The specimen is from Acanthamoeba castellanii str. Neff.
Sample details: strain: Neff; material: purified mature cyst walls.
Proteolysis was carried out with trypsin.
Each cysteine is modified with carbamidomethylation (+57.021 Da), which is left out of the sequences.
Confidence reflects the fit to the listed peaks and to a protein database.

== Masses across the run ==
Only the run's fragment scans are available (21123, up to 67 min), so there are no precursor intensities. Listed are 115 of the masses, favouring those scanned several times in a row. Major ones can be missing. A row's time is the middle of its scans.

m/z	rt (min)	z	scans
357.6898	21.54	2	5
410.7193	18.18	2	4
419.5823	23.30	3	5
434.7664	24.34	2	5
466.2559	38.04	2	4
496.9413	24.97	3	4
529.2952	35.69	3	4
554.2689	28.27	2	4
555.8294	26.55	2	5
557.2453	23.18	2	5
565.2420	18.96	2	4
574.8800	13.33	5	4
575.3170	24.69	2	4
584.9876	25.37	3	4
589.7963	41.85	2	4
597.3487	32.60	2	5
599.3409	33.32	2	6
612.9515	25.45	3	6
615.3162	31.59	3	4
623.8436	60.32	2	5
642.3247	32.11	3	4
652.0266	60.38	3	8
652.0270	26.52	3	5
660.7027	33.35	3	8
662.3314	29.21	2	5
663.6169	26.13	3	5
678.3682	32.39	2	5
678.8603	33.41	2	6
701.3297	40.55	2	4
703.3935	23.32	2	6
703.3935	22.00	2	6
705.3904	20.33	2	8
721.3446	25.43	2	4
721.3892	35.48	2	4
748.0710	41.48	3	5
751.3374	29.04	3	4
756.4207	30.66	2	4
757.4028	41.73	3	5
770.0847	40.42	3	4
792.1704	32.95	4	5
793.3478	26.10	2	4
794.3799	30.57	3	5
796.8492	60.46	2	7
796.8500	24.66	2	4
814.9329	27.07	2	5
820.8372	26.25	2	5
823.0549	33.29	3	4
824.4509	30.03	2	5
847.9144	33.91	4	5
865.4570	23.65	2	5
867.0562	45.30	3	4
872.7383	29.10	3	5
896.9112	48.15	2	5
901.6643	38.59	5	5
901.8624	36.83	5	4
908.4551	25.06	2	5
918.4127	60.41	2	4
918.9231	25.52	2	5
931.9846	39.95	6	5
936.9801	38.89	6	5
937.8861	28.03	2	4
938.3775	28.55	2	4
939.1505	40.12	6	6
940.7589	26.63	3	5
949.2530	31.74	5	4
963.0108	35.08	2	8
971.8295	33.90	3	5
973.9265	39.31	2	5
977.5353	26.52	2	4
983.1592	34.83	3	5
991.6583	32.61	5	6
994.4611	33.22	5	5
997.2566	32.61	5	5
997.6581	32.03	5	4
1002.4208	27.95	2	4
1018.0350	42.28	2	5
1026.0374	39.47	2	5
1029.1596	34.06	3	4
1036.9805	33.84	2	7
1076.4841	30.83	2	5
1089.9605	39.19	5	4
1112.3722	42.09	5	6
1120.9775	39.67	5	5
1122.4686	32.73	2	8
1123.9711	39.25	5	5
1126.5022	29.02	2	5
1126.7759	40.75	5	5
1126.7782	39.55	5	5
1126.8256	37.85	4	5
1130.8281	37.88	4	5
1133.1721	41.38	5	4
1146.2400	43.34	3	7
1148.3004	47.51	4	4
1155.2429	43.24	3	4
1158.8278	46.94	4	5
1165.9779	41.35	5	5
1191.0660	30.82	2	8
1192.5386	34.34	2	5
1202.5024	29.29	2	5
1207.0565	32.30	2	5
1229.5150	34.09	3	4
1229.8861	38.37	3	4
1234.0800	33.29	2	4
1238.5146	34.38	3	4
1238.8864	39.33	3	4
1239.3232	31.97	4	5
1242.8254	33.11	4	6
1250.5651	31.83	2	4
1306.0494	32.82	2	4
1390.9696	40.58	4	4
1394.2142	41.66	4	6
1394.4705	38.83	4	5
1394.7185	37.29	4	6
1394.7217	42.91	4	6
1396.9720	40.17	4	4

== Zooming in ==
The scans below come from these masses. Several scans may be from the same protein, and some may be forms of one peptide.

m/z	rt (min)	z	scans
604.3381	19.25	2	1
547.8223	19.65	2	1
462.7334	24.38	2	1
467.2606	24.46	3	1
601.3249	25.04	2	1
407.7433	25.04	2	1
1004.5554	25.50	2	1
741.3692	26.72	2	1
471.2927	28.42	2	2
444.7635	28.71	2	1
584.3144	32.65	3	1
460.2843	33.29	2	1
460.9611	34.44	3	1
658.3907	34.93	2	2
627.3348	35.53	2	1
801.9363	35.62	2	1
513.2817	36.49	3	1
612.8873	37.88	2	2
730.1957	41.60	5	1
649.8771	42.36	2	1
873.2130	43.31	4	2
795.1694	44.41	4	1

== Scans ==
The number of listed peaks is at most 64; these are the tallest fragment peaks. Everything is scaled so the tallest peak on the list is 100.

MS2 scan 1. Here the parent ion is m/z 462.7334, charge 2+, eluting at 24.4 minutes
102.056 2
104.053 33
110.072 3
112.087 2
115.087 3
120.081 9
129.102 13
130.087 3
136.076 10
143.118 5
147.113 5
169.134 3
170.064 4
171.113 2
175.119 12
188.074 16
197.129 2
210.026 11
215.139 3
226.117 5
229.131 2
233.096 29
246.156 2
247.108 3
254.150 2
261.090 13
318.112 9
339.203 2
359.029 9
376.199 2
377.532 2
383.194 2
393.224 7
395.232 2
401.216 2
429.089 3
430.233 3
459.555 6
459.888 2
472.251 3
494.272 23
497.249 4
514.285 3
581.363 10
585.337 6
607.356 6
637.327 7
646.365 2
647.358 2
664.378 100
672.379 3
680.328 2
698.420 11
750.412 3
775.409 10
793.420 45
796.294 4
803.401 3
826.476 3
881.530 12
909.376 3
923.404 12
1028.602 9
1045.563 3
Fragment annotation:
102.056 imm E
104.053 imm M
112.087 imm R-NH3
120.081 imm F
143.118 int(GL-CO)
171.113 int(GL)
175.119 y1
197.129 int(LT-H2O)
215.139 int(LT)
229.131 y2-NH3
233.096 a2
246.156 y2
261.090 b2
318.112 b3
376.199 y3-NH3
393.224 y3
494.272 y4
607.356 y5
646.365 y6-H2O
664.378 y6
775.409 y7-H2O
793.420 y7
Likeliest peptide: MEGLTFAR
Confidence: 99%
Protein: Cullinassociated and neddylation-dissociated 1, putative (ACA1_141950, L8HBC4)

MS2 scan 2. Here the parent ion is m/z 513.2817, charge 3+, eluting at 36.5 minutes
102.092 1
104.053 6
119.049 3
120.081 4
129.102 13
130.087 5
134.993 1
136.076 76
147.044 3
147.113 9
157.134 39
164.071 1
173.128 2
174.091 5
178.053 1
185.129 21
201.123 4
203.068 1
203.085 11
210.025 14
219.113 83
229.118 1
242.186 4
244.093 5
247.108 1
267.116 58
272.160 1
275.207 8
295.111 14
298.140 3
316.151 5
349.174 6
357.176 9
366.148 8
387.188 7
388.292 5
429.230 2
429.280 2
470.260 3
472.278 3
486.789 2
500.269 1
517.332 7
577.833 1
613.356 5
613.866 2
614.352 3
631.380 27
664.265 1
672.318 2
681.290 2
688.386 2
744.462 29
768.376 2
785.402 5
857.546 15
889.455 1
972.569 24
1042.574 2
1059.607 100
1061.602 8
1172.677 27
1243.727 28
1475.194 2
Fragment annotation:
104.053 imm M
129.102 y1-H2O
130.087 y1-NH3
136.076 imm Y
147.113 y1
157.134 int(AL-CO)
173.128 int(LS-CO)
185.129 int(AL)
201.123 int(LS)
203.068 int(SD)
203.085 int(MA)
229.118 int(DL)
242.186 int(LK)
244.093 int(NE)
267.116 a2
272.160 int(ALS)
275.207 y2
295.111 b2
298.140 int(LSD-H2O)
316.151 int(LSD)
357.176 int(LNE)
366.148 b3
387.188 int(ALSD)
388.292 y3
429.280 y7^2
470.260 int(LLNE)
486.789 y8^2
517.332 y4
614.352 y5-NH3
631.380 y5
681.290 b6
744.462 y6
857.546 y7
889.455 b8-H2O
972.569 y8
1042.574 y9-NH3
1059.607 y9
1172.677 y10
1243.727 y11
Likeliest peptide: YMALSDLLNELKK
Confidence: 99%
Protein: Cullinassociated and neddylation-dissociated 1, putative (ACA1_141950, L8HBC4)

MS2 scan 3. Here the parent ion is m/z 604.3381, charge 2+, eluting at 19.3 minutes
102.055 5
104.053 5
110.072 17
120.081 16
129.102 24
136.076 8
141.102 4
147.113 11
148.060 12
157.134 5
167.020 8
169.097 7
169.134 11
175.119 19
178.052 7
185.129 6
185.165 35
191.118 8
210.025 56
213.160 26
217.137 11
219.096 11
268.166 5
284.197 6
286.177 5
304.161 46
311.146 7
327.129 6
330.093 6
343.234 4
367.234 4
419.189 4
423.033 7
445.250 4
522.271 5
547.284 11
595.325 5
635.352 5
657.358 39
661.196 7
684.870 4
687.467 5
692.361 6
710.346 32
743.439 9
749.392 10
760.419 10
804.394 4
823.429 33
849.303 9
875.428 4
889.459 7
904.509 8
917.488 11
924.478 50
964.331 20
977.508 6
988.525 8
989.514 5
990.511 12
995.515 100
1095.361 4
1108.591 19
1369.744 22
Fragment annotation:
102.055 imm E
136.076 imm Y
157.134 int(LA-CO)
175.119 y1
185.129 int(LA)
185.165 a2
213.160 b2
268.166 int(LAT-H2O)
284.197 b3
286.177 int(LAT)
304.161 y2
367.234 b4-H2O
419.189 y3
547.284 y4
710.346 y5
823.429 y6
904.509 b8
924.478 y7
977.508 y8-H2O
995.515 y8
1108.591 y9
Likeliest peptide: VLATLYKDER
Confidence: 99%
Protein: COP9 signalosome complex subunit 4 (ACA1_198570, L8H5C2)

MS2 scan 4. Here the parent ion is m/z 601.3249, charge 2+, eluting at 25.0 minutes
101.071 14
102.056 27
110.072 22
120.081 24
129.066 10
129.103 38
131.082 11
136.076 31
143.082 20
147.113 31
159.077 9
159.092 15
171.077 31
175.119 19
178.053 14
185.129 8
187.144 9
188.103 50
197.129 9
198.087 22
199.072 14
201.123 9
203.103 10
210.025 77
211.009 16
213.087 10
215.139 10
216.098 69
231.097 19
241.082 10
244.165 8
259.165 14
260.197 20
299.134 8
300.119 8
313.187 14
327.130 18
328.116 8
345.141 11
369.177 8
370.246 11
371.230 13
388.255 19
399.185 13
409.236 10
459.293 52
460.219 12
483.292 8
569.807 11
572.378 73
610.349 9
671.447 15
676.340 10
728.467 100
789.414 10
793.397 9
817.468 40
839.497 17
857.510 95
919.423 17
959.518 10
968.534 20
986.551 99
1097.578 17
Fragment annotation:
101.071 imm Q
102.056 imm E
129.103 y1-H2O
147.113 y1
185.129 int(LA)
188.103 a2
198.087 b2-H2O
199.072 b2-NH3
203.103 int(TE-CO)
213.087 int(TE-H2O)
216.098 b2
231.097 int(TE)
260.197 y2
313.187 int(LAQ)
327.130 b3-H2O
328.116 b3-NH3
345.141 b3
370.246 y3-H2O
371.230 y3-NH3
388.255 y3
459.293 y4
572.378 y5
671.447 y6
728.467 y7
839.497 y8-H2O
857.510 y8
968.534 y9-H2O
986.551 y9
Likeliest peptide: NTEEGVLAQLK
Confidence: 99%
Protein: Cullinassociated and neddylation-dissociated 1, putative (ACA1_141950, L8HBC4)

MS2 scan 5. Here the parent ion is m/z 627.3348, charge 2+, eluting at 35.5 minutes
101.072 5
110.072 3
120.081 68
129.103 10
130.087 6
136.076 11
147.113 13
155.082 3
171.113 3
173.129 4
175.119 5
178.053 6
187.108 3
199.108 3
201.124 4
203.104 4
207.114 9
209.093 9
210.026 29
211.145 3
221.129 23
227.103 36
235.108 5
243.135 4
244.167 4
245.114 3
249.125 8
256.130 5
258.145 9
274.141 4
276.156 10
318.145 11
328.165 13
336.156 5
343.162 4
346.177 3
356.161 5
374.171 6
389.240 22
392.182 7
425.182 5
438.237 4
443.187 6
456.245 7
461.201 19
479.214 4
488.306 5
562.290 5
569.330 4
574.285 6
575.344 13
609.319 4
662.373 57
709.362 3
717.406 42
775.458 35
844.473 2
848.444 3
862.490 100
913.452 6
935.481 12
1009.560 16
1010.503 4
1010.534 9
Fragment annotation:
120.081 imm F
129.103 y1-H2O
130.087 y1-NH3
147.113 y1
173.129 int(SI-CO)
187.108 int(SV)
201.124 int(SI)
207.114 int(FS-CO)
221.129 int(TF-CO)
227.103 b2-H2O
235.108 int(FS)
243.135 int(LE)
245.114 b2
249.125 int(TF)
256.130 int(SSV-H2O)
258.145 y2-H2O
274.141 int(SSV)
276.156 y2
318.145 int(TFS-H2O)
336.156 int(TFS)
374.171 b3-H2O
389.240 y3
392.182 b3
461.201 b4-H2O
479.214 b4
488.306 y4
574.285 b5-H2O
575.344 y5
662.373 y6
775.458 y7
844.473 y8-H2O
862.490 y8
1009.560 y9
Likeliest peptide: (+42.01)-TTFSISSVLEK
Confidence: 99%
Protein: Cullinassociated and neddylation-dissociated 1, putative (ACA1_141950, L8HBC4)

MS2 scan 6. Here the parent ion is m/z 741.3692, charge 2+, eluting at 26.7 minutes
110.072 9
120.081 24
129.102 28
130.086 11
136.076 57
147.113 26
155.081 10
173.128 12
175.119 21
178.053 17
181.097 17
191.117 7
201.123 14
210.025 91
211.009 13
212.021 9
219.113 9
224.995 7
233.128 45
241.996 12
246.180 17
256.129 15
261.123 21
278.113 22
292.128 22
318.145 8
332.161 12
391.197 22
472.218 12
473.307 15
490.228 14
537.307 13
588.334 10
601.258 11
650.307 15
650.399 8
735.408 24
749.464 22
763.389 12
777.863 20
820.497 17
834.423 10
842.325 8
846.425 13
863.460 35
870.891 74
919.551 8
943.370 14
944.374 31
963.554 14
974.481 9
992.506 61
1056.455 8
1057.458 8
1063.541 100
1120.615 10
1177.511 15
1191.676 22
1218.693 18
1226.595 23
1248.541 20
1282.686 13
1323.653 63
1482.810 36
Fragment annotation:
120.081 imm F
129.102 y1-H2O
130.086 y1-NH3
136.076 imm Y
147.113 y1
246.180 y2
256.129 b3
318.145 int(GPY)
332.161 int(PYA)
472.218 b5-H2O
473.307 y4
490.228 b5
588.334 y5
601.258 b6-H2O
735.408 y6
846.425 y7-NH3
863.460 y7
992.506 y8
1063.541 y9
1226.595 y10
1323.653 y11
Likeliest peptide: TGPYAEQFDNIVK
Confidence: 99%
Protein: Cullinassociated and neddylation-dissociated 1, putative (ACA1_141950, L8HBC4)
Likely also present: TVTAM(+15.99)DVVYALKR [z=2] - y1 175.119, b2 201.123, y5 650.399, y6 749.464, y8 963.554, y11 1282.686

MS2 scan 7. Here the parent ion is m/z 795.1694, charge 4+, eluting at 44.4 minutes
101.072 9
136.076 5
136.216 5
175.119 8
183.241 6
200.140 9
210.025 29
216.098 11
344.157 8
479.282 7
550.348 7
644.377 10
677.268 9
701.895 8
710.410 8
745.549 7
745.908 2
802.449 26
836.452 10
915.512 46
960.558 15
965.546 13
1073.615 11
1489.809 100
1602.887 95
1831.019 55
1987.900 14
Fragment annotation:
101.072 imm Q
136.076 imm Y
175.119 y1
216.098 b2
344.157 b3
644.377 y11^2
701.895 y12^2
915.512 y16^2
960.558 y8
1489.809 y13
1602.887 y14
Likeliest peptide: SQQYEAVLNESVNLISDVDLHLTHLALR
Confidence: 90%
Protein: Cullinassociated and neddylation-dissociated 1, putative (ACA1_141950, L8HBC4)

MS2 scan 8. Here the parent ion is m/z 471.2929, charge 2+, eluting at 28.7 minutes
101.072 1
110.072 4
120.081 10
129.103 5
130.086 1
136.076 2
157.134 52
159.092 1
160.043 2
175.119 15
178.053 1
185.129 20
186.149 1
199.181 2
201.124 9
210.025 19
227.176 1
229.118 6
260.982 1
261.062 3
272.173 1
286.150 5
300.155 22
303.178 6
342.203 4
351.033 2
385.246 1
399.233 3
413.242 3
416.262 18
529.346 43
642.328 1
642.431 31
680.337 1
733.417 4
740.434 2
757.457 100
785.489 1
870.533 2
Fragment annotation:
101.072 imm Q
157.134 a2
175.119 y1
185.129 b2
199.181 int(IL-CO)
201.124 int(LD-CO)
227.176 int(IL)
229.118 int(LD)
286.150 y2-NH3
300.155 b3
303.178 y2
342.203 int(LDI)
385.246 a4
399.233 y3-NH3
413.242 b4
416.262 y3
529.346 y4
642.431 y5
740.434 y6-NH3
757.457 y6
Likeliest peptide: ALDILLQR
Confidence: 99%
Protein: Cullinassociated and neddylation-dissociated 1, putative (ACA1_141950, L8HBC4)

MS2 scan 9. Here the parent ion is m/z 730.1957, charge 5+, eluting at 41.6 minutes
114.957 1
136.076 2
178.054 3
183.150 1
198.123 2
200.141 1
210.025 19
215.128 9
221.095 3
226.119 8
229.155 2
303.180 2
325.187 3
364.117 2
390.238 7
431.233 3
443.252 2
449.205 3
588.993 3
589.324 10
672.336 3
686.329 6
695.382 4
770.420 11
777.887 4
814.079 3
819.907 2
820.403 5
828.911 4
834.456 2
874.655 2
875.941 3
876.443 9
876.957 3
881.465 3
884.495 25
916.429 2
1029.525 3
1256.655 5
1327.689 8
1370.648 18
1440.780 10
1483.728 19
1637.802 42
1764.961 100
Fragment annotation:
136.076 imm Y
198.123 int(PQ-CO)
226.119 int(PQ)
325.187 int(PQV)
449.205 b4
588.993 y16^3
589.324 y16^3+i
770.420 y14^2
777.887 b15^2
834.456 y15^2
875.941 b17-H2O^2
876.443 b17-H2O^2+i
884.495 y7
1256.655 y11
1327.689 y12
1370.648 b13
1440.780 y13
1483.728 b14
1637.802 b16-H2O
1764.961 y16
Likeliest peptide: YAVDPHPHPVDAALATIIPQVLAGLSDPEVEVRR picked at isotope +1
Confidence: 90%
Protein: Cullinassociated and neddylation-dissociated 1, putative (ACA1_141950, L8HBC4)

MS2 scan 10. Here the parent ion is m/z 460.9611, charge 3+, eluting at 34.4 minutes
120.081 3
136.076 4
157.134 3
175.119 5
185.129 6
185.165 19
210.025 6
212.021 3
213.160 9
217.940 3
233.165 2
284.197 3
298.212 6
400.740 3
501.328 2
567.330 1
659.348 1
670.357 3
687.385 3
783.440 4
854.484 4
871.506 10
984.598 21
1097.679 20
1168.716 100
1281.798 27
Fragment annotation:
157.134 int(LA-CO)
175.119 y1
185.129 int(LA)
185.165 a2
213.160 b2
284.197 b3
298.212 int(LAL)
400.740 y7^2
501.328 y4
670.357 y6-NH3
687.385 y6
783.440 y7-NH3
854.484 y8-NH3
871.506 y8
984.598 y9
1097.679 y10
1168.716 y11
1281.798 y12
Likeliest peptide: VLALLALGEIGRR
Confidence: 99%
Protein: Cullinassociated and neddylation-dissociated 1, putative (ACA1_141950, L8HBC4)

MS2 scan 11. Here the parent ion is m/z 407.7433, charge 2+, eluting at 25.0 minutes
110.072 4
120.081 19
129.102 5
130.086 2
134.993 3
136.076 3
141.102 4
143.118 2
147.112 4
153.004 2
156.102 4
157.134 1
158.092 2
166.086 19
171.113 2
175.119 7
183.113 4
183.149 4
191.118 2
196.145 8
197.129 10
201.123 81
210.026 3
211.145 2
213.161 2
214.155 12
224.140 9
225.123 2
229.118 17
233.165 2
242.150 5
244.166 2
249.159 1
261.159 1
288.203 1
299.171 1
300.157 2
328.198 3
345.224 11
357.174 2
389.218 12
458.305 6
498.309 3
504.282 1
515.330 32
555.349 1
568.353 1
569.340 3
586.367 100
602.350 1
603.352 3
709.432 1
Fragment annotation:
143.118 int(GI-CO)
158.092 y1-NH3
171.113 int(GI)
175.119 y1
201.123 a2
229.118 b2
242.150 int(IAG)
288.203 y2
299.171 int(AGIG)
300.157 b3
328.198 y3-NH3
345.224 y3
357.174 b4
458.305 y4
515.330 y5
569.340 y6-NH3
586.367 y6
Likeliest peptide: DIAGIGLR
Confidence: 99%
Protein: Cullinassociated and neddylation-dissociated 1, putative (ACA1_141950, L8HBC4)

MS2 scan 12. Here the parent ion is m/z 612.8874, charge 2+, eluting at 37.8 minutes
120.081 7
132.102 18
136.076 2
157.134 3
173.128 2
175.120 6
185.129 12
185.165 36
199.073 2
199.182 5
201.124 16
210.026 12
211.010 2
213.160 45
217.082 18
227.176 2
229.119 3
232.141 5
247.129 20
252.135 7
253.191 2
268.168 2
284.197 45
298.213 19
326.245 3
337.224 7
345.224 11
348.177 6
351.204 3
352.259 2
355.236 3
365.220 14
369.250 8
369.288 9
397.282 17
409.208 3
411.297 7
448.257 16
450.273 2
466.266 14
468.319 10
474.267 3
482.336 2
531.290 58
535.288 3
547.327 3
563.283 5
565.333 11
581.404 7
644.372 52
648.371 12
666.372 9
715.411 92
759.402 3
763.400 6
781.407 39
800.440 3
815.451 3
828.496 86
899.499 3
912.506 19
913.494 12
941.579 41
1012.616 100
Against scan 10, the neutral mass is about 156.10 Da lighter. Recurring here: scan 10's b2, b3 and y1. Shifted by that mass: that scan's y4 to 345.224 (y3 here), y6 to 531.290 (y5 here), y8 to 715.411 (y7 here), y9 to 828.496 (y8 here), y10 to 941.579 (y9 here).
Fragment annotation:
157.134 int(LA-CO)
175.120 y1
185.129 int(LA)
185.165 a2
199.182 int(LL-CO)
213.160 b2
227.176 int(LL)
232.141 y2
284.197 b3
298.213 int(LAL)
345.224 y3
355.236 int(LALG)
369.250 int(ALLA)
369.288 a4
397.282 b4
411.297 int(LALL)
474.267 y4
531.290 y5
581.404 b6
644.372 y6
715.411 y7
828.496 y8
941.579 y9
1012.616 y10
Likeliest peptide: VLALLALGEIGR
Confidence: 99%
Protein: Cullinassociated and neddylation-dissociated 1, putative (ACA1_141950, L8HBC4)

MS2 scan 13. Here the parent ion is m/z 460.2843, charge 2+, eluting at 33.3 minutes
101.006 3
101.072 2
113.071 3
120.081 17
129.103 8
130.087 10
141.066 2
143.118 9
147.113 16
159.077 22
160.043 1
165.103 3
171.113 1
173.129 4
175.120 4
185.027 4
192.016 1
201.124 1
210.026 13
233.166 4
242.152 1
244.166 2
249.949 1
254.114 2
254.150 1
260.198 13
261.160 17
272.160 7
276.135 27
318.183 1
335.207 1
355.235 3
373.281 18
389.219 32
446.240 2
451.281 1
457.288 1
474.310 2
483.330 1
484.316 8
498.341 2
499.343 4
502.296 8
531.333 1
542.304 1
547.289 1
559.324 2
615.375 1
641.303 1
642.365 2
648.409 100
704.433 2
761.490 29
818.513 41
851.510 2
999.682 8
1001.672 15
Fragment annotation:
101.072 imm Q
120.081 imm F
129.103 y1-H2O
130.087 y1-NH3
141.066 b2-H2O
143.118 int(GI-CO)
147.113 y1
159.077 b2
171.113 int(GI)
233.166 int(IF-CO)
242.152 int(QL)
244.166 a3
254.150 b3-H2O
260.198 y2
261.160 int(IF)
272.160 b3
276.135 int(FQ)
318.183 int(GIF)
355.235 int(QLL)
373.281 y3
389.219 int(IFQ)
446.240 int(GIFQ)
451.281 parent-H2O^2
483.330 y4-H2O
484.316 y4-NH3
547.289 b5
642.365 b6-H2O
648.409 y5
761.490 y6
818.513 y7
Likeliest peptide: TGIFQLLK
Confidence: 99%
Protein: Cullinassociated and neddylation-dissociated 1, putative (ACA1_141950, L8HBC4)

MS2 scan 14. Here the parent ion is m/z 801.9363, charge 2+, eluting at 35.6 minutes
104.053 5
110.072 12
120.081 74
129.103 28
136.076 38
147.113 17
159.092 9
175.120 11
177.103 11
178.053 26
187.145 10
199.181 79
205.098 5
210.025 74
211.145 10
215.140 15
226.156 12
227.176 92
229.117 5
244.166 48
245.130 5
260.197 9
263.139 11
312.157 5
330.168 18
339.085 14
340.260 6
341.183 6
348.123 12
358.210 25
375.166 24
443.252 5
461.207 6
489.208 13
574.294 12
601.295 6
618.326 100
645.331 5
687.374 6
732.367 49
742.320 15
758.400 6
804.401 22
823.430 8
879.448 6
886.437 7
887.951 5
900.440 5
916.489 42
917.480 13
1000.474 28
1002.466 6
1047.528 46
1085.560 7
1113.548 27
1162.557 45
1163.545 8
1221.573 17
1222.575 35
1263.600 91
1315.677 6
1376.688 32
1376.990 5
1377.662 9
Fragment annotation:
104.053 imm M
129.103 y1-H2O
136.076 imm Y
147.113 y1
187.145 int(LT-CO)
199.181 a2
215.140 int(LT)
226.156 y2-H2O
227.176 b2
244.166 y2
245.130 int(ML)
312.157 int(LTD-H2O)
330.168 int(LTD)
340.260 b3
341.183 y3-NH3
348.123 int(TDM)
358.210 y3
375.166 int(NPY)
443.252 int(LLTD)
461.207 int(LTDM)
489.208 int(NPYN)
601.295 y5-NH3
618.326 y5
687.374 b6
732.367 y6
916.489 y8
1047.528 y9
1162.557 y10
1263.600 y11
1376.688 y12
Likeliest peptide: LLLTDMLANPYNPK
Confidence: 90%
Protein: ubiquitinyl hydrolase 1 (ACA1_234340, L8H3J5)

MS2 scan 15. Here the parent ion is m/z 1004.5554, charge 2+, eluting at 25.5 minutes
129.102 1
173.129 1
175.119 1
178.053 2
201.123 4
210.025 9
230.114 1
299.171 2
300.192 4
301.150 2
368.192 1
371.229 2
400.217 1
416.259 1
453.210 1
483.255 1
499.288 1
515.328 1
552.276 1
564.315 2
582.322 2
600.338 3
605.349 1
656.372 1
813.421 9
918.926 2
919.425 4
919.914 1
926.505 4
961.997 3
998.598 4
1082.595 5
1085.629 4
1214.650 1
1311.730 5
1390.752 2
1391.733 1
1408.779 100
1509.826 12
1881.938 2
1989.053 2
Fragment annotation:
173.129 a2
175.119 y1
201.123 b2
230.114 int(QT)
299.171 int(VAQ)
300.192 b3
301.150 int(AQT)
371.229 b4
400.217 int(VAQT)
416.259 y3
499.288 b5
515.328 y4
582.322 b6-H2O
600.338 b6
656.372 y12^2
998.598 y9
1085.629 y10
1311.730 y12
1408.779 y13
1509.826 y14
Likeliest peptide: TVVAQTPPESPTATIVIQR
Confidence: 99%
Protein: Cullinassociated and neddylation-dissociated 1, putative (ACA1_141950, L8HBC4)

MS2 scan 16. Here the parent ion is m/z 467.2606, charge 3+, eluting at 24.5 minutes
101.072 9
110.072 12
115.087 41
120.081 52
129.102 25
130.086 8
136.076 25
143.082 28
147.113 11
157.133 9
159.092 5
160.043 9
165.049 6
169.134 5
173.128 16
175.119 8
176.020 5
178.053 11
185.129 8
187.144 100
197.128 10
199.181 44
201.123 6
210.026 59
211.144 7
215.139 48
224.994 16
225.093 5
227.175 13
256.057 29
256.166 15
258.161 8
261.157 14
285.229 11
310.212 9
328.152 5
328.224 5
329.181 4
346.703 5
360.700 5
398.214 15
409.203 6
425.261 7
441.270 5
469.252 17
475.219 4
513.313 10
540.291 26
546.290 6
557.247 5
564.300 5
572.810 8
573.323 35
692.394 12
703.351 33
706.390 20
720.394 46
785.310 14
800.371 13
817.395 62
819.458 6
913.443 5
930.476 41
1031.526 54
Fragment annotation:
110.072 imm H
115.087 a2
129.102 y1-H2O
130.086 y1-NH3
136.076 imm Y
143.082 b2
147.113 y1
256.166 b3
261.157 y2
310.212 int(LLT-H2O)
328.224 int(LLT)
329.181 int(TLN)
398.214 y3
409.203 y7^2
469.252 y4
540.291 y5
564.300 y10-NH3^2
572.810 y10^2
703.351 y6
800.371 y7-NH3
817.395 y7
930.476 y8
1031.526 y9
Likeliest peptide: AALLTLNYAAHNK
Confidence: 99%
Protein: Cullinassociated and neddylation-dissociated 1, putative (ACA1_141950, L8HBC4)

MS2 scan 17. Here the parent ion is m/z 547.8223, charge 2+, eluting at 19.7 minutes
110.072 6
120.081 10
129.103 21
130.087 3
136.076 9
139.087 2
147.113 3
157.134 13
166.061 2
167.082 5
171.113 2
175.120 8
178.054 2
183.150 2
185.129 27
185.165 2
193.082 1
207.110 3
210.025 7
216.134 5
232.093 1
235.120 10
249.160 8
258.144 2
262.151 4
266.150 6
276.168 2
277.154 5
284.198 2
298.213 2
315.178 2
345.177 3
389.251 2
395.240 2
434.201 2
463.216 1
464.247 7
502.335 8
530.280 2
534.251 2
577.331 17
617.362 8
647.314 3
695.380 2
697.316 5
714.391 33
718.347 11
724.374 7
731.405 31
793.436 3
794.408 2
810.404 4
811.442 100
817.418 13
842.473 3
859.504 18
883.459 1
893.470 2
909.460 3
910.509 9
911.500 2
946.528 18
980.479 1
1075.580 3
Fragment annotation:
110.072 imm H
157.134 a2
175.120 y1
185.129 b2
235.120 int(PH)
276.168 y2
284.198 b3
464.247 y4
577.331 y5
714.391 y6
793.436 y7-H2O
811.442 y7
910.509 y8
Likeliest peptide: AIVPHLTSTR
Confidence: 99%
Protein: Cullinassociated and neddylation-dissociated 1, putative (ACA1_141950, L8HBC4)

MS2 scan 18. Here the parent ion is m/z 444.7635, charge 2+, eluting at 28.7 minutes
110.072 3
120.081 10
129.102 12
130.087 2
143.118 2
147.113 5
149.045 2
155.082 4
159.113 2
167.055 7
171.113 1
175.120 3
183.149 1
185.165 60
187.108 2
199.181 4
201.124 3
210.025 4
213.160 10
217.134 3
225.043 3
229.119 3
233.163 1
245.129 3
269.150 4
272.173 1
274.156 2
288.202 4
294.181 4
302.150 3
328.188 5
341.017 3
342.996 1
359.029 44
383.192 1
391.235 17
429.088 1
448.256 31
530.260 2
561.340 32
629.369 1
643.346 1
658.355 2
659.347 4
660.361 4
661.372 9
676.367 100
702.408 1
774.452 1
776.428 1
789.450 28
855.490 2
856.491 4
Fragment annotation:
120.081 imm F
129.102 y1-H2O
130.087 y1-NH3
143.118 int(LG-CO)
147.113 y1
155.082 int(GP)
171.113 int(LG)
185.165 a2
201.124 int(ID-CO)
213.160 b2
217.134 int(PF-CO)
229.119 int(ID)
245.129 int(PF)
294.181 y2
302.150 int(GPF)
328.188 b3
383.192 int(DLGP)
391.235 y3
448.256 y4
561.340 y5
658.355 y6-H2O
676.367 y6
789.450 y7
Likeliest peptide: VIDLGPFK
Confidence: 99%
Protein: Cullinassociated and neddylation-dissociated 1, putative (ACA1_141950, L8HBC4)

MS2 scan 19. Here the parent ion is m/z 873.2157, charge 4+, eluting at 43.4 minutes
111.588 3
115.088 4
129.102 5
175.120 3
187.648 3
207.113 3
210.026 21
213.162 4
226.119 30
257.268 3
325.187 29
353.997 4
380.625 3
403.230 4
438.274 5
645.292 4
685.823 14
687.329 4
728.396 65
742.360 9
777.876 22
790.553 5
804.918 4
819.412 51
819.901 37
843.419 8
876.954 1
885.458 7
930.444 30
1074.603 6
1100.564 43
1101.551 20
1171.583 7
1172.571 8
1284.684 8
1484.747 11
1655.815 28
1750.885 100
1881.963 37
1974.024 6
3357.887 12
Fragment annotation:
175.120 y1
207.113 a2
226.119 int(PQ)
325.187 int(PQV)
403.230 y3
685.823 b13^2
728.396 y6
742.360 b14^2
777.876 b15^2
804.918 y15^2
819.412 b16-H2O^2
843.419 y7
930.444 y8
1100.564 y10
1171.583 y11
1284.684 y12
1655.815 b16
1750.885 b17-H2O
1881.963 b18
Likeliest peptide: YAVDPHPHPVDAALATIIPQVLAGLSDPEVEVR
Confidence: 90%
Protein: Cullinassociated and neddylation-dissociated 1, putative (ACA1_141950, L8HBC4)

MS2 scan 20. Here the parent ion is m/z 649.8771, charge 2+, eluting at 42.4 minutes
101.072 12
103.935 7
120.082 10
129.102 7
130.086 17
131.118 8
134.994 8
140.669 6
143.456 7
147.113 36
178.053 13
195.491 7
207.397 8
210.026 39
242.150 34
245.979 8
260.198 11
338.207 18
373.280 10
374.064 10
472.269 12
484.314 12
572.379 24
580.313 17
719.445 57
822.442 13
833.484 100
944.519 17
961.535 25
Fragment annotation:
101.072 imm Q
120.082 imm F
129.102 y1-H2O
130.086 y1-NH3
147.113 y1
242.150 int(LQ)
260.198 y2
338.207 b3
373.280 y3
484.314 y4-NH3
572.379 y5
580.313 b5
719.445 y6
833.484 y7
944.519 y8-NH3
961.535 y8
Likeliest peptide: (-17.03)-QILQNFAQILK
Confidence: 99%
Protein: COP9 signalosome complex subunit 4 (ACA1_198570, L8H5C2)

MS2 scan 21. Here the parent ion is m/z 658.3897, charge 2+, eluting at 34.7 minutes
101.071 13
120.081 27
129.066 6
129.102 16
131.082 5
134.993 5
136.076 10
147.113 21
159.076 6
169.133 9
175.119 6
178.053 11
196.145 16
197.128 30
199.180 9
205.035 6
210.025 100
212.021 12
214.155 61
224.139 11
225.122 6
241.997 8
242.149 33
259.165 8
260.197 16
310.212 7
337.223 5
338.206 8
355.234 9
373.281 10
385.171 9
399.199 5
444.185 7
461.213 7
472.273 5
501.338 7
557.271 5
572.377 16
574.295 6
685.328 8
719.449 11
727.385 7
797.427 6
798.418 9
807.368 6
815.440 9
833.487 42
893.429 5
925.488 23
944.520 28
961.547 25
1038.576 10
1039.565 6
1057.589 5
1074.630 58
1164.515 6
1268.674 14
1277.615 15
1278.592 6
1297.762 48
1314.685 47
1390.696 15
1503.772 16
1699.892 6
Against scan 20, this peptide measures about 17.03 Da heavier. The peaks in common include that scan's y1, y2, y3, y5, y6, y7 and y8. Moved by the same mass: that scan's b3 to 355.234.
Fragment annotation:
101.071 a1
120.081 imm F
129.102 y1-H2O
147.113 y1
214.155 a2
224.139 b2-H2O
225.122 b2-NH3
242.149 b2
260.197 y2
337.223 b3-H2O
338.206 b3-NH3
355.234 b3
373.281 y3
461.213 int(QNFA)
501.338 y4
572.377 y5
719.449 y6
797.427 b7-H2O
798.418 b7-NH3
815.440 b7
833.487 y7
925.488 b8-H2O
944.520 y8-NH3
961.547 y8
1038.576 b9-H2O
1039.565 b9-NH3
1074.630 y9
Likeliest peptide: QILQNFAQILK
Confidence: 99%
Protein: COP9 signalosome complex subunit 4 (ACA1_198570, L8H5C2)

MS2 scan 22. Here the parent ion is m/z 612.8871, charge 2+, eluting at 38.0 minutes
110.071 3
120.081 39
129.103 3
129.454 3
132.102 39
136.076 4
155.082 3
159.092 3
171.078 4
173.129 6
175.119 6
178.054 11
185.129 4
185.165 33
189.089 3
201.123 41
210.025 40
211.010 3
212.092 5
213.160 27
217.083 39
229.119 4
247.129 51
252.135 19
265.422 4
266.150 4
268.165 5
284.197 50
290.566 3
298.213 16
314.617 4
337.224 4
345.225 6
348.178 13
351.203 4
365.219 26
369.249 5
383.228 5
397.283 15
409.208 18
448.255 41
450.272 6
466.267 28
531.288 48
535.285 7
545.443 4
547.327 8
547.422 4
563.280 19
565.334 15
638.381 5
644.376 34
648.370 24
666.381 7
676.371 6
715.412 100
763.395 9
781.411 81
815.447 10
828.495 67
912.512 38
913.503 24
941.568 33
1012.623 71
The same precursor as scan 12 and at about the same time. The peaks in common include that scan's b4, y1, y3, y5, y6, y7, y8 and y10.
Fragment annotation:
175.119 y1
185.165 a2
213.160 b2
284.197 b3
298.213 int(LAL)
345.225 y3
369.249 int(ALLA)
397.283 b4
531.288 y5
644.376 y6
715.412 y7
828.495 y8
1012.623 y10
Likeliest peptide: VLALLALGEIGR
Confidence: 99%
Protein: Cullinassociated and neddylation-dissociated 1, putative (ACA1_141950, L8HBC4)

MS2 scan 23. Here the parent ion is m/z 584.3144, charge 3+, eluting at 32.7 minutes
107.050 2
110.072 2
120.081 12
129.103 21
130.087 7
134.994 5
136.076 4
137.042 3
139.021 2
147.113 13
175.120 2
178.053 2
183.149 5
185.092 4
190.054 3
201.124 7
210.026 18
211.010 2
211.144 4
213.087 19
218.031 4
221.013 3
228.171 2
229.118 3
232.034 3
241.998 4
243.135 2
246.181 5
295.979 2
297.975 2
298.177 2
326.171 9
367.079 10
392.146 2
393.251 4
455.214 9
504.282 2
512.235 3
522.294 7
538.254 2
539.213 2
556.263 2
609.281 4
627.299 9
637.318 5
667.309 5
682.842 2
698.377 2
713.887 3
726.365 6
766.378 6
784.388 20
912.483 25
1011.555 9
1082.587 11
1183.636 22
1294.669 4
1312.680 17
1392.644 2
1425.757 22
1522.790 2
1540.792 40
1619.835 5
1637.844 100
Fragment annotation:
120.081 imm F
129.103 y1-H2O
130.087 y1-NH3
147.113 y1
183.149 a2
185.092 int(PD-CO)
201.124 int(DI-CO)
211.144 b2
213.087 int(PD)
228.171 y2-H2O
229.118 int(DI)
243.135 int(IE)
246.181 y2
298.177 a3
326.171 b3
392.146 int(FDE)
393.251 y3
455.214 int(PDIE)
504.282 y4-H2O
522.294 y4
539.213 int(FDEF)
556.263 int(PDIET)
627.299 int(PDIETA)
637.318 y5
766.378 y6-H2O
784.388 y6
912.483 y7
1011.555 y8
1082.587 y9
1183.636 y10
1294.669 y11-H2O
1312.680 y11
1425.757 y12
1522.790 y13-H2O
1540.792 y13
1619.835 y14-H2O
1637.844 y14
Likeliest peptide: IPDIETAVKFDEFVK
Confidence: 99%
Protein: Cullinassociated and neddylation-dissociated 1, putative (ACA1_141950, L8HBC4)

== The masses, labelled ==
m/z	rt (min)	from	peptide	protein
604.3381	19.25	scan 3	VLATLYKDER	COP9 signalosome complex subunit 4 (L8H5C2)
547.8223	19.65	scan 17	AIVPHLTSTR	Cullinassociated and neddylation-dissociated 1, putative (L8HBC4)
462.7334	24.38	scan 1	MEGLTFAR	Cullinassociated and neddylation-dissociated 1, putative (L8HBC4)
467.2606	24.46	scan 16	AALLTLNYAAHNK	Cullinassociated and neddylation-dissociated 1, putative (L8HBC4)
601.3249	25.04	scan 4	NTEEGVLAQLK	Cullinassociated and neddylation-dissociated 1, putative (L8HBC4)
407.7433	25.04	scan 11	DIAGIGLR	Cullinassociated and neddylation-dissociated 1, putative (L8HBC4)
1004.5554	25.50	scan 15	TVVAQTPPESPTATIVIQR	Cullinassociated and neddylation-dissociated 1, putative (L8HBC4)
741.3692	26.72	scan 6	TGPYAEQFDNIVK	Cullinassociated and neddylation-dissociated 1, putative (L8HBC4)
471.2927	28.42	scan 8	ALDILLQR	Cullinassociated and neddylation-dissociated 1, putative (L8HBC4)
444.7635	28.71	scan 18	VIDLGPFK	Cullinassociated and neddylation-dissociated 1, putative (L8HBC4)
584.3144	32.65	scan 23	IPDIETAVKFDEFVK	Cullinassociated and neddylation-dissociated 1, putative (L8HBC4)
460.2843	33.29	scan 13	TGIFQLLK	Cullinassociated and neddylation-dissociated 1, putative (L8HBC4)
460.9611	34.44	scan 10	VLALLALGEIGRR	Cullinassociated and neddylation-dissociated 1, putative (L8HBC4)
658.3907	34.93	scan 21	QILQNFAQILK	COP9 signalosome complex subunit 4 (L8H5C2)
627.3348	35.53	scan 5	(+42.01)-TTFSISSVLEK	Cullinassociated and neddylation-dissociated 1, putative (L8HBC4)
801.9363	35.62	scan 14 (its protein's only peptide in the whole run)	LLLTDMLANPYNPK	ubiquitinyl hydrolase 1 (L8H3J5) (rests on one peptide)
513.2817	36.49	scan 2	YMALSDLLNELKK	Cullinassociated and neddylation-dissociated 1, putative (L8HBC4)
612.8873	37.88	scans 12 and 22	VLALLALGEIGR	Cullinassociated and neddylation-dissociated 1, putative (L8HBC4)
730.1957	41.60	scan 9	YAVDPHPHPVDAALATIIPQVLAGLSDPEVEVRR picked at isotope +1	Cullinassociated and neddylation-dissociated 1, putative (L8HBC4)
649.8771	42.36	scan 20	(-17.03)-QILQNFAQILK	COP9 signalosome complex subunit 4 (L8H5C2)
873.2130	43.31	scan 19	YAVDPHPHPVDAALATIIPQVLAGLSDPEVEVR	Cullinassociated and neddylation-dissociated 1, putative (L8HBC4)
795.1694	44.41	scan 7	SQQYEAVLNESVNLISDVDLHLTHLALR	Cullinassociated and neddylation-dissociated 1, putative (L8HBC4)

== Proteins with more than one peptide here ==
- Scans 1, 2, 4, 5, 6, 7, 8, 9, 10, 11, 12, 13, 15, 16, 17, 18, 19, 22 and 23: 18 peptides of Cullinassociated and neddylation-dissociated 1, putative (ACA1_141950, L8HBC4). These scans cover residues 2-12, 22-34, 71-97, 141-150, 382-392, 417-424, 460-467, 578-585, 654-681, 799-811, 957-1003, 1031-1038, 1152-1166 and 1171-1183 of its 1192 residues.
- Scans 3, 20 and 21: 2 peptides of COP9 signalosome complex subunit 4 (ACA1_198570, L8H5C2). These scans cover residues 58-68 and 237-246 of its 391 residues.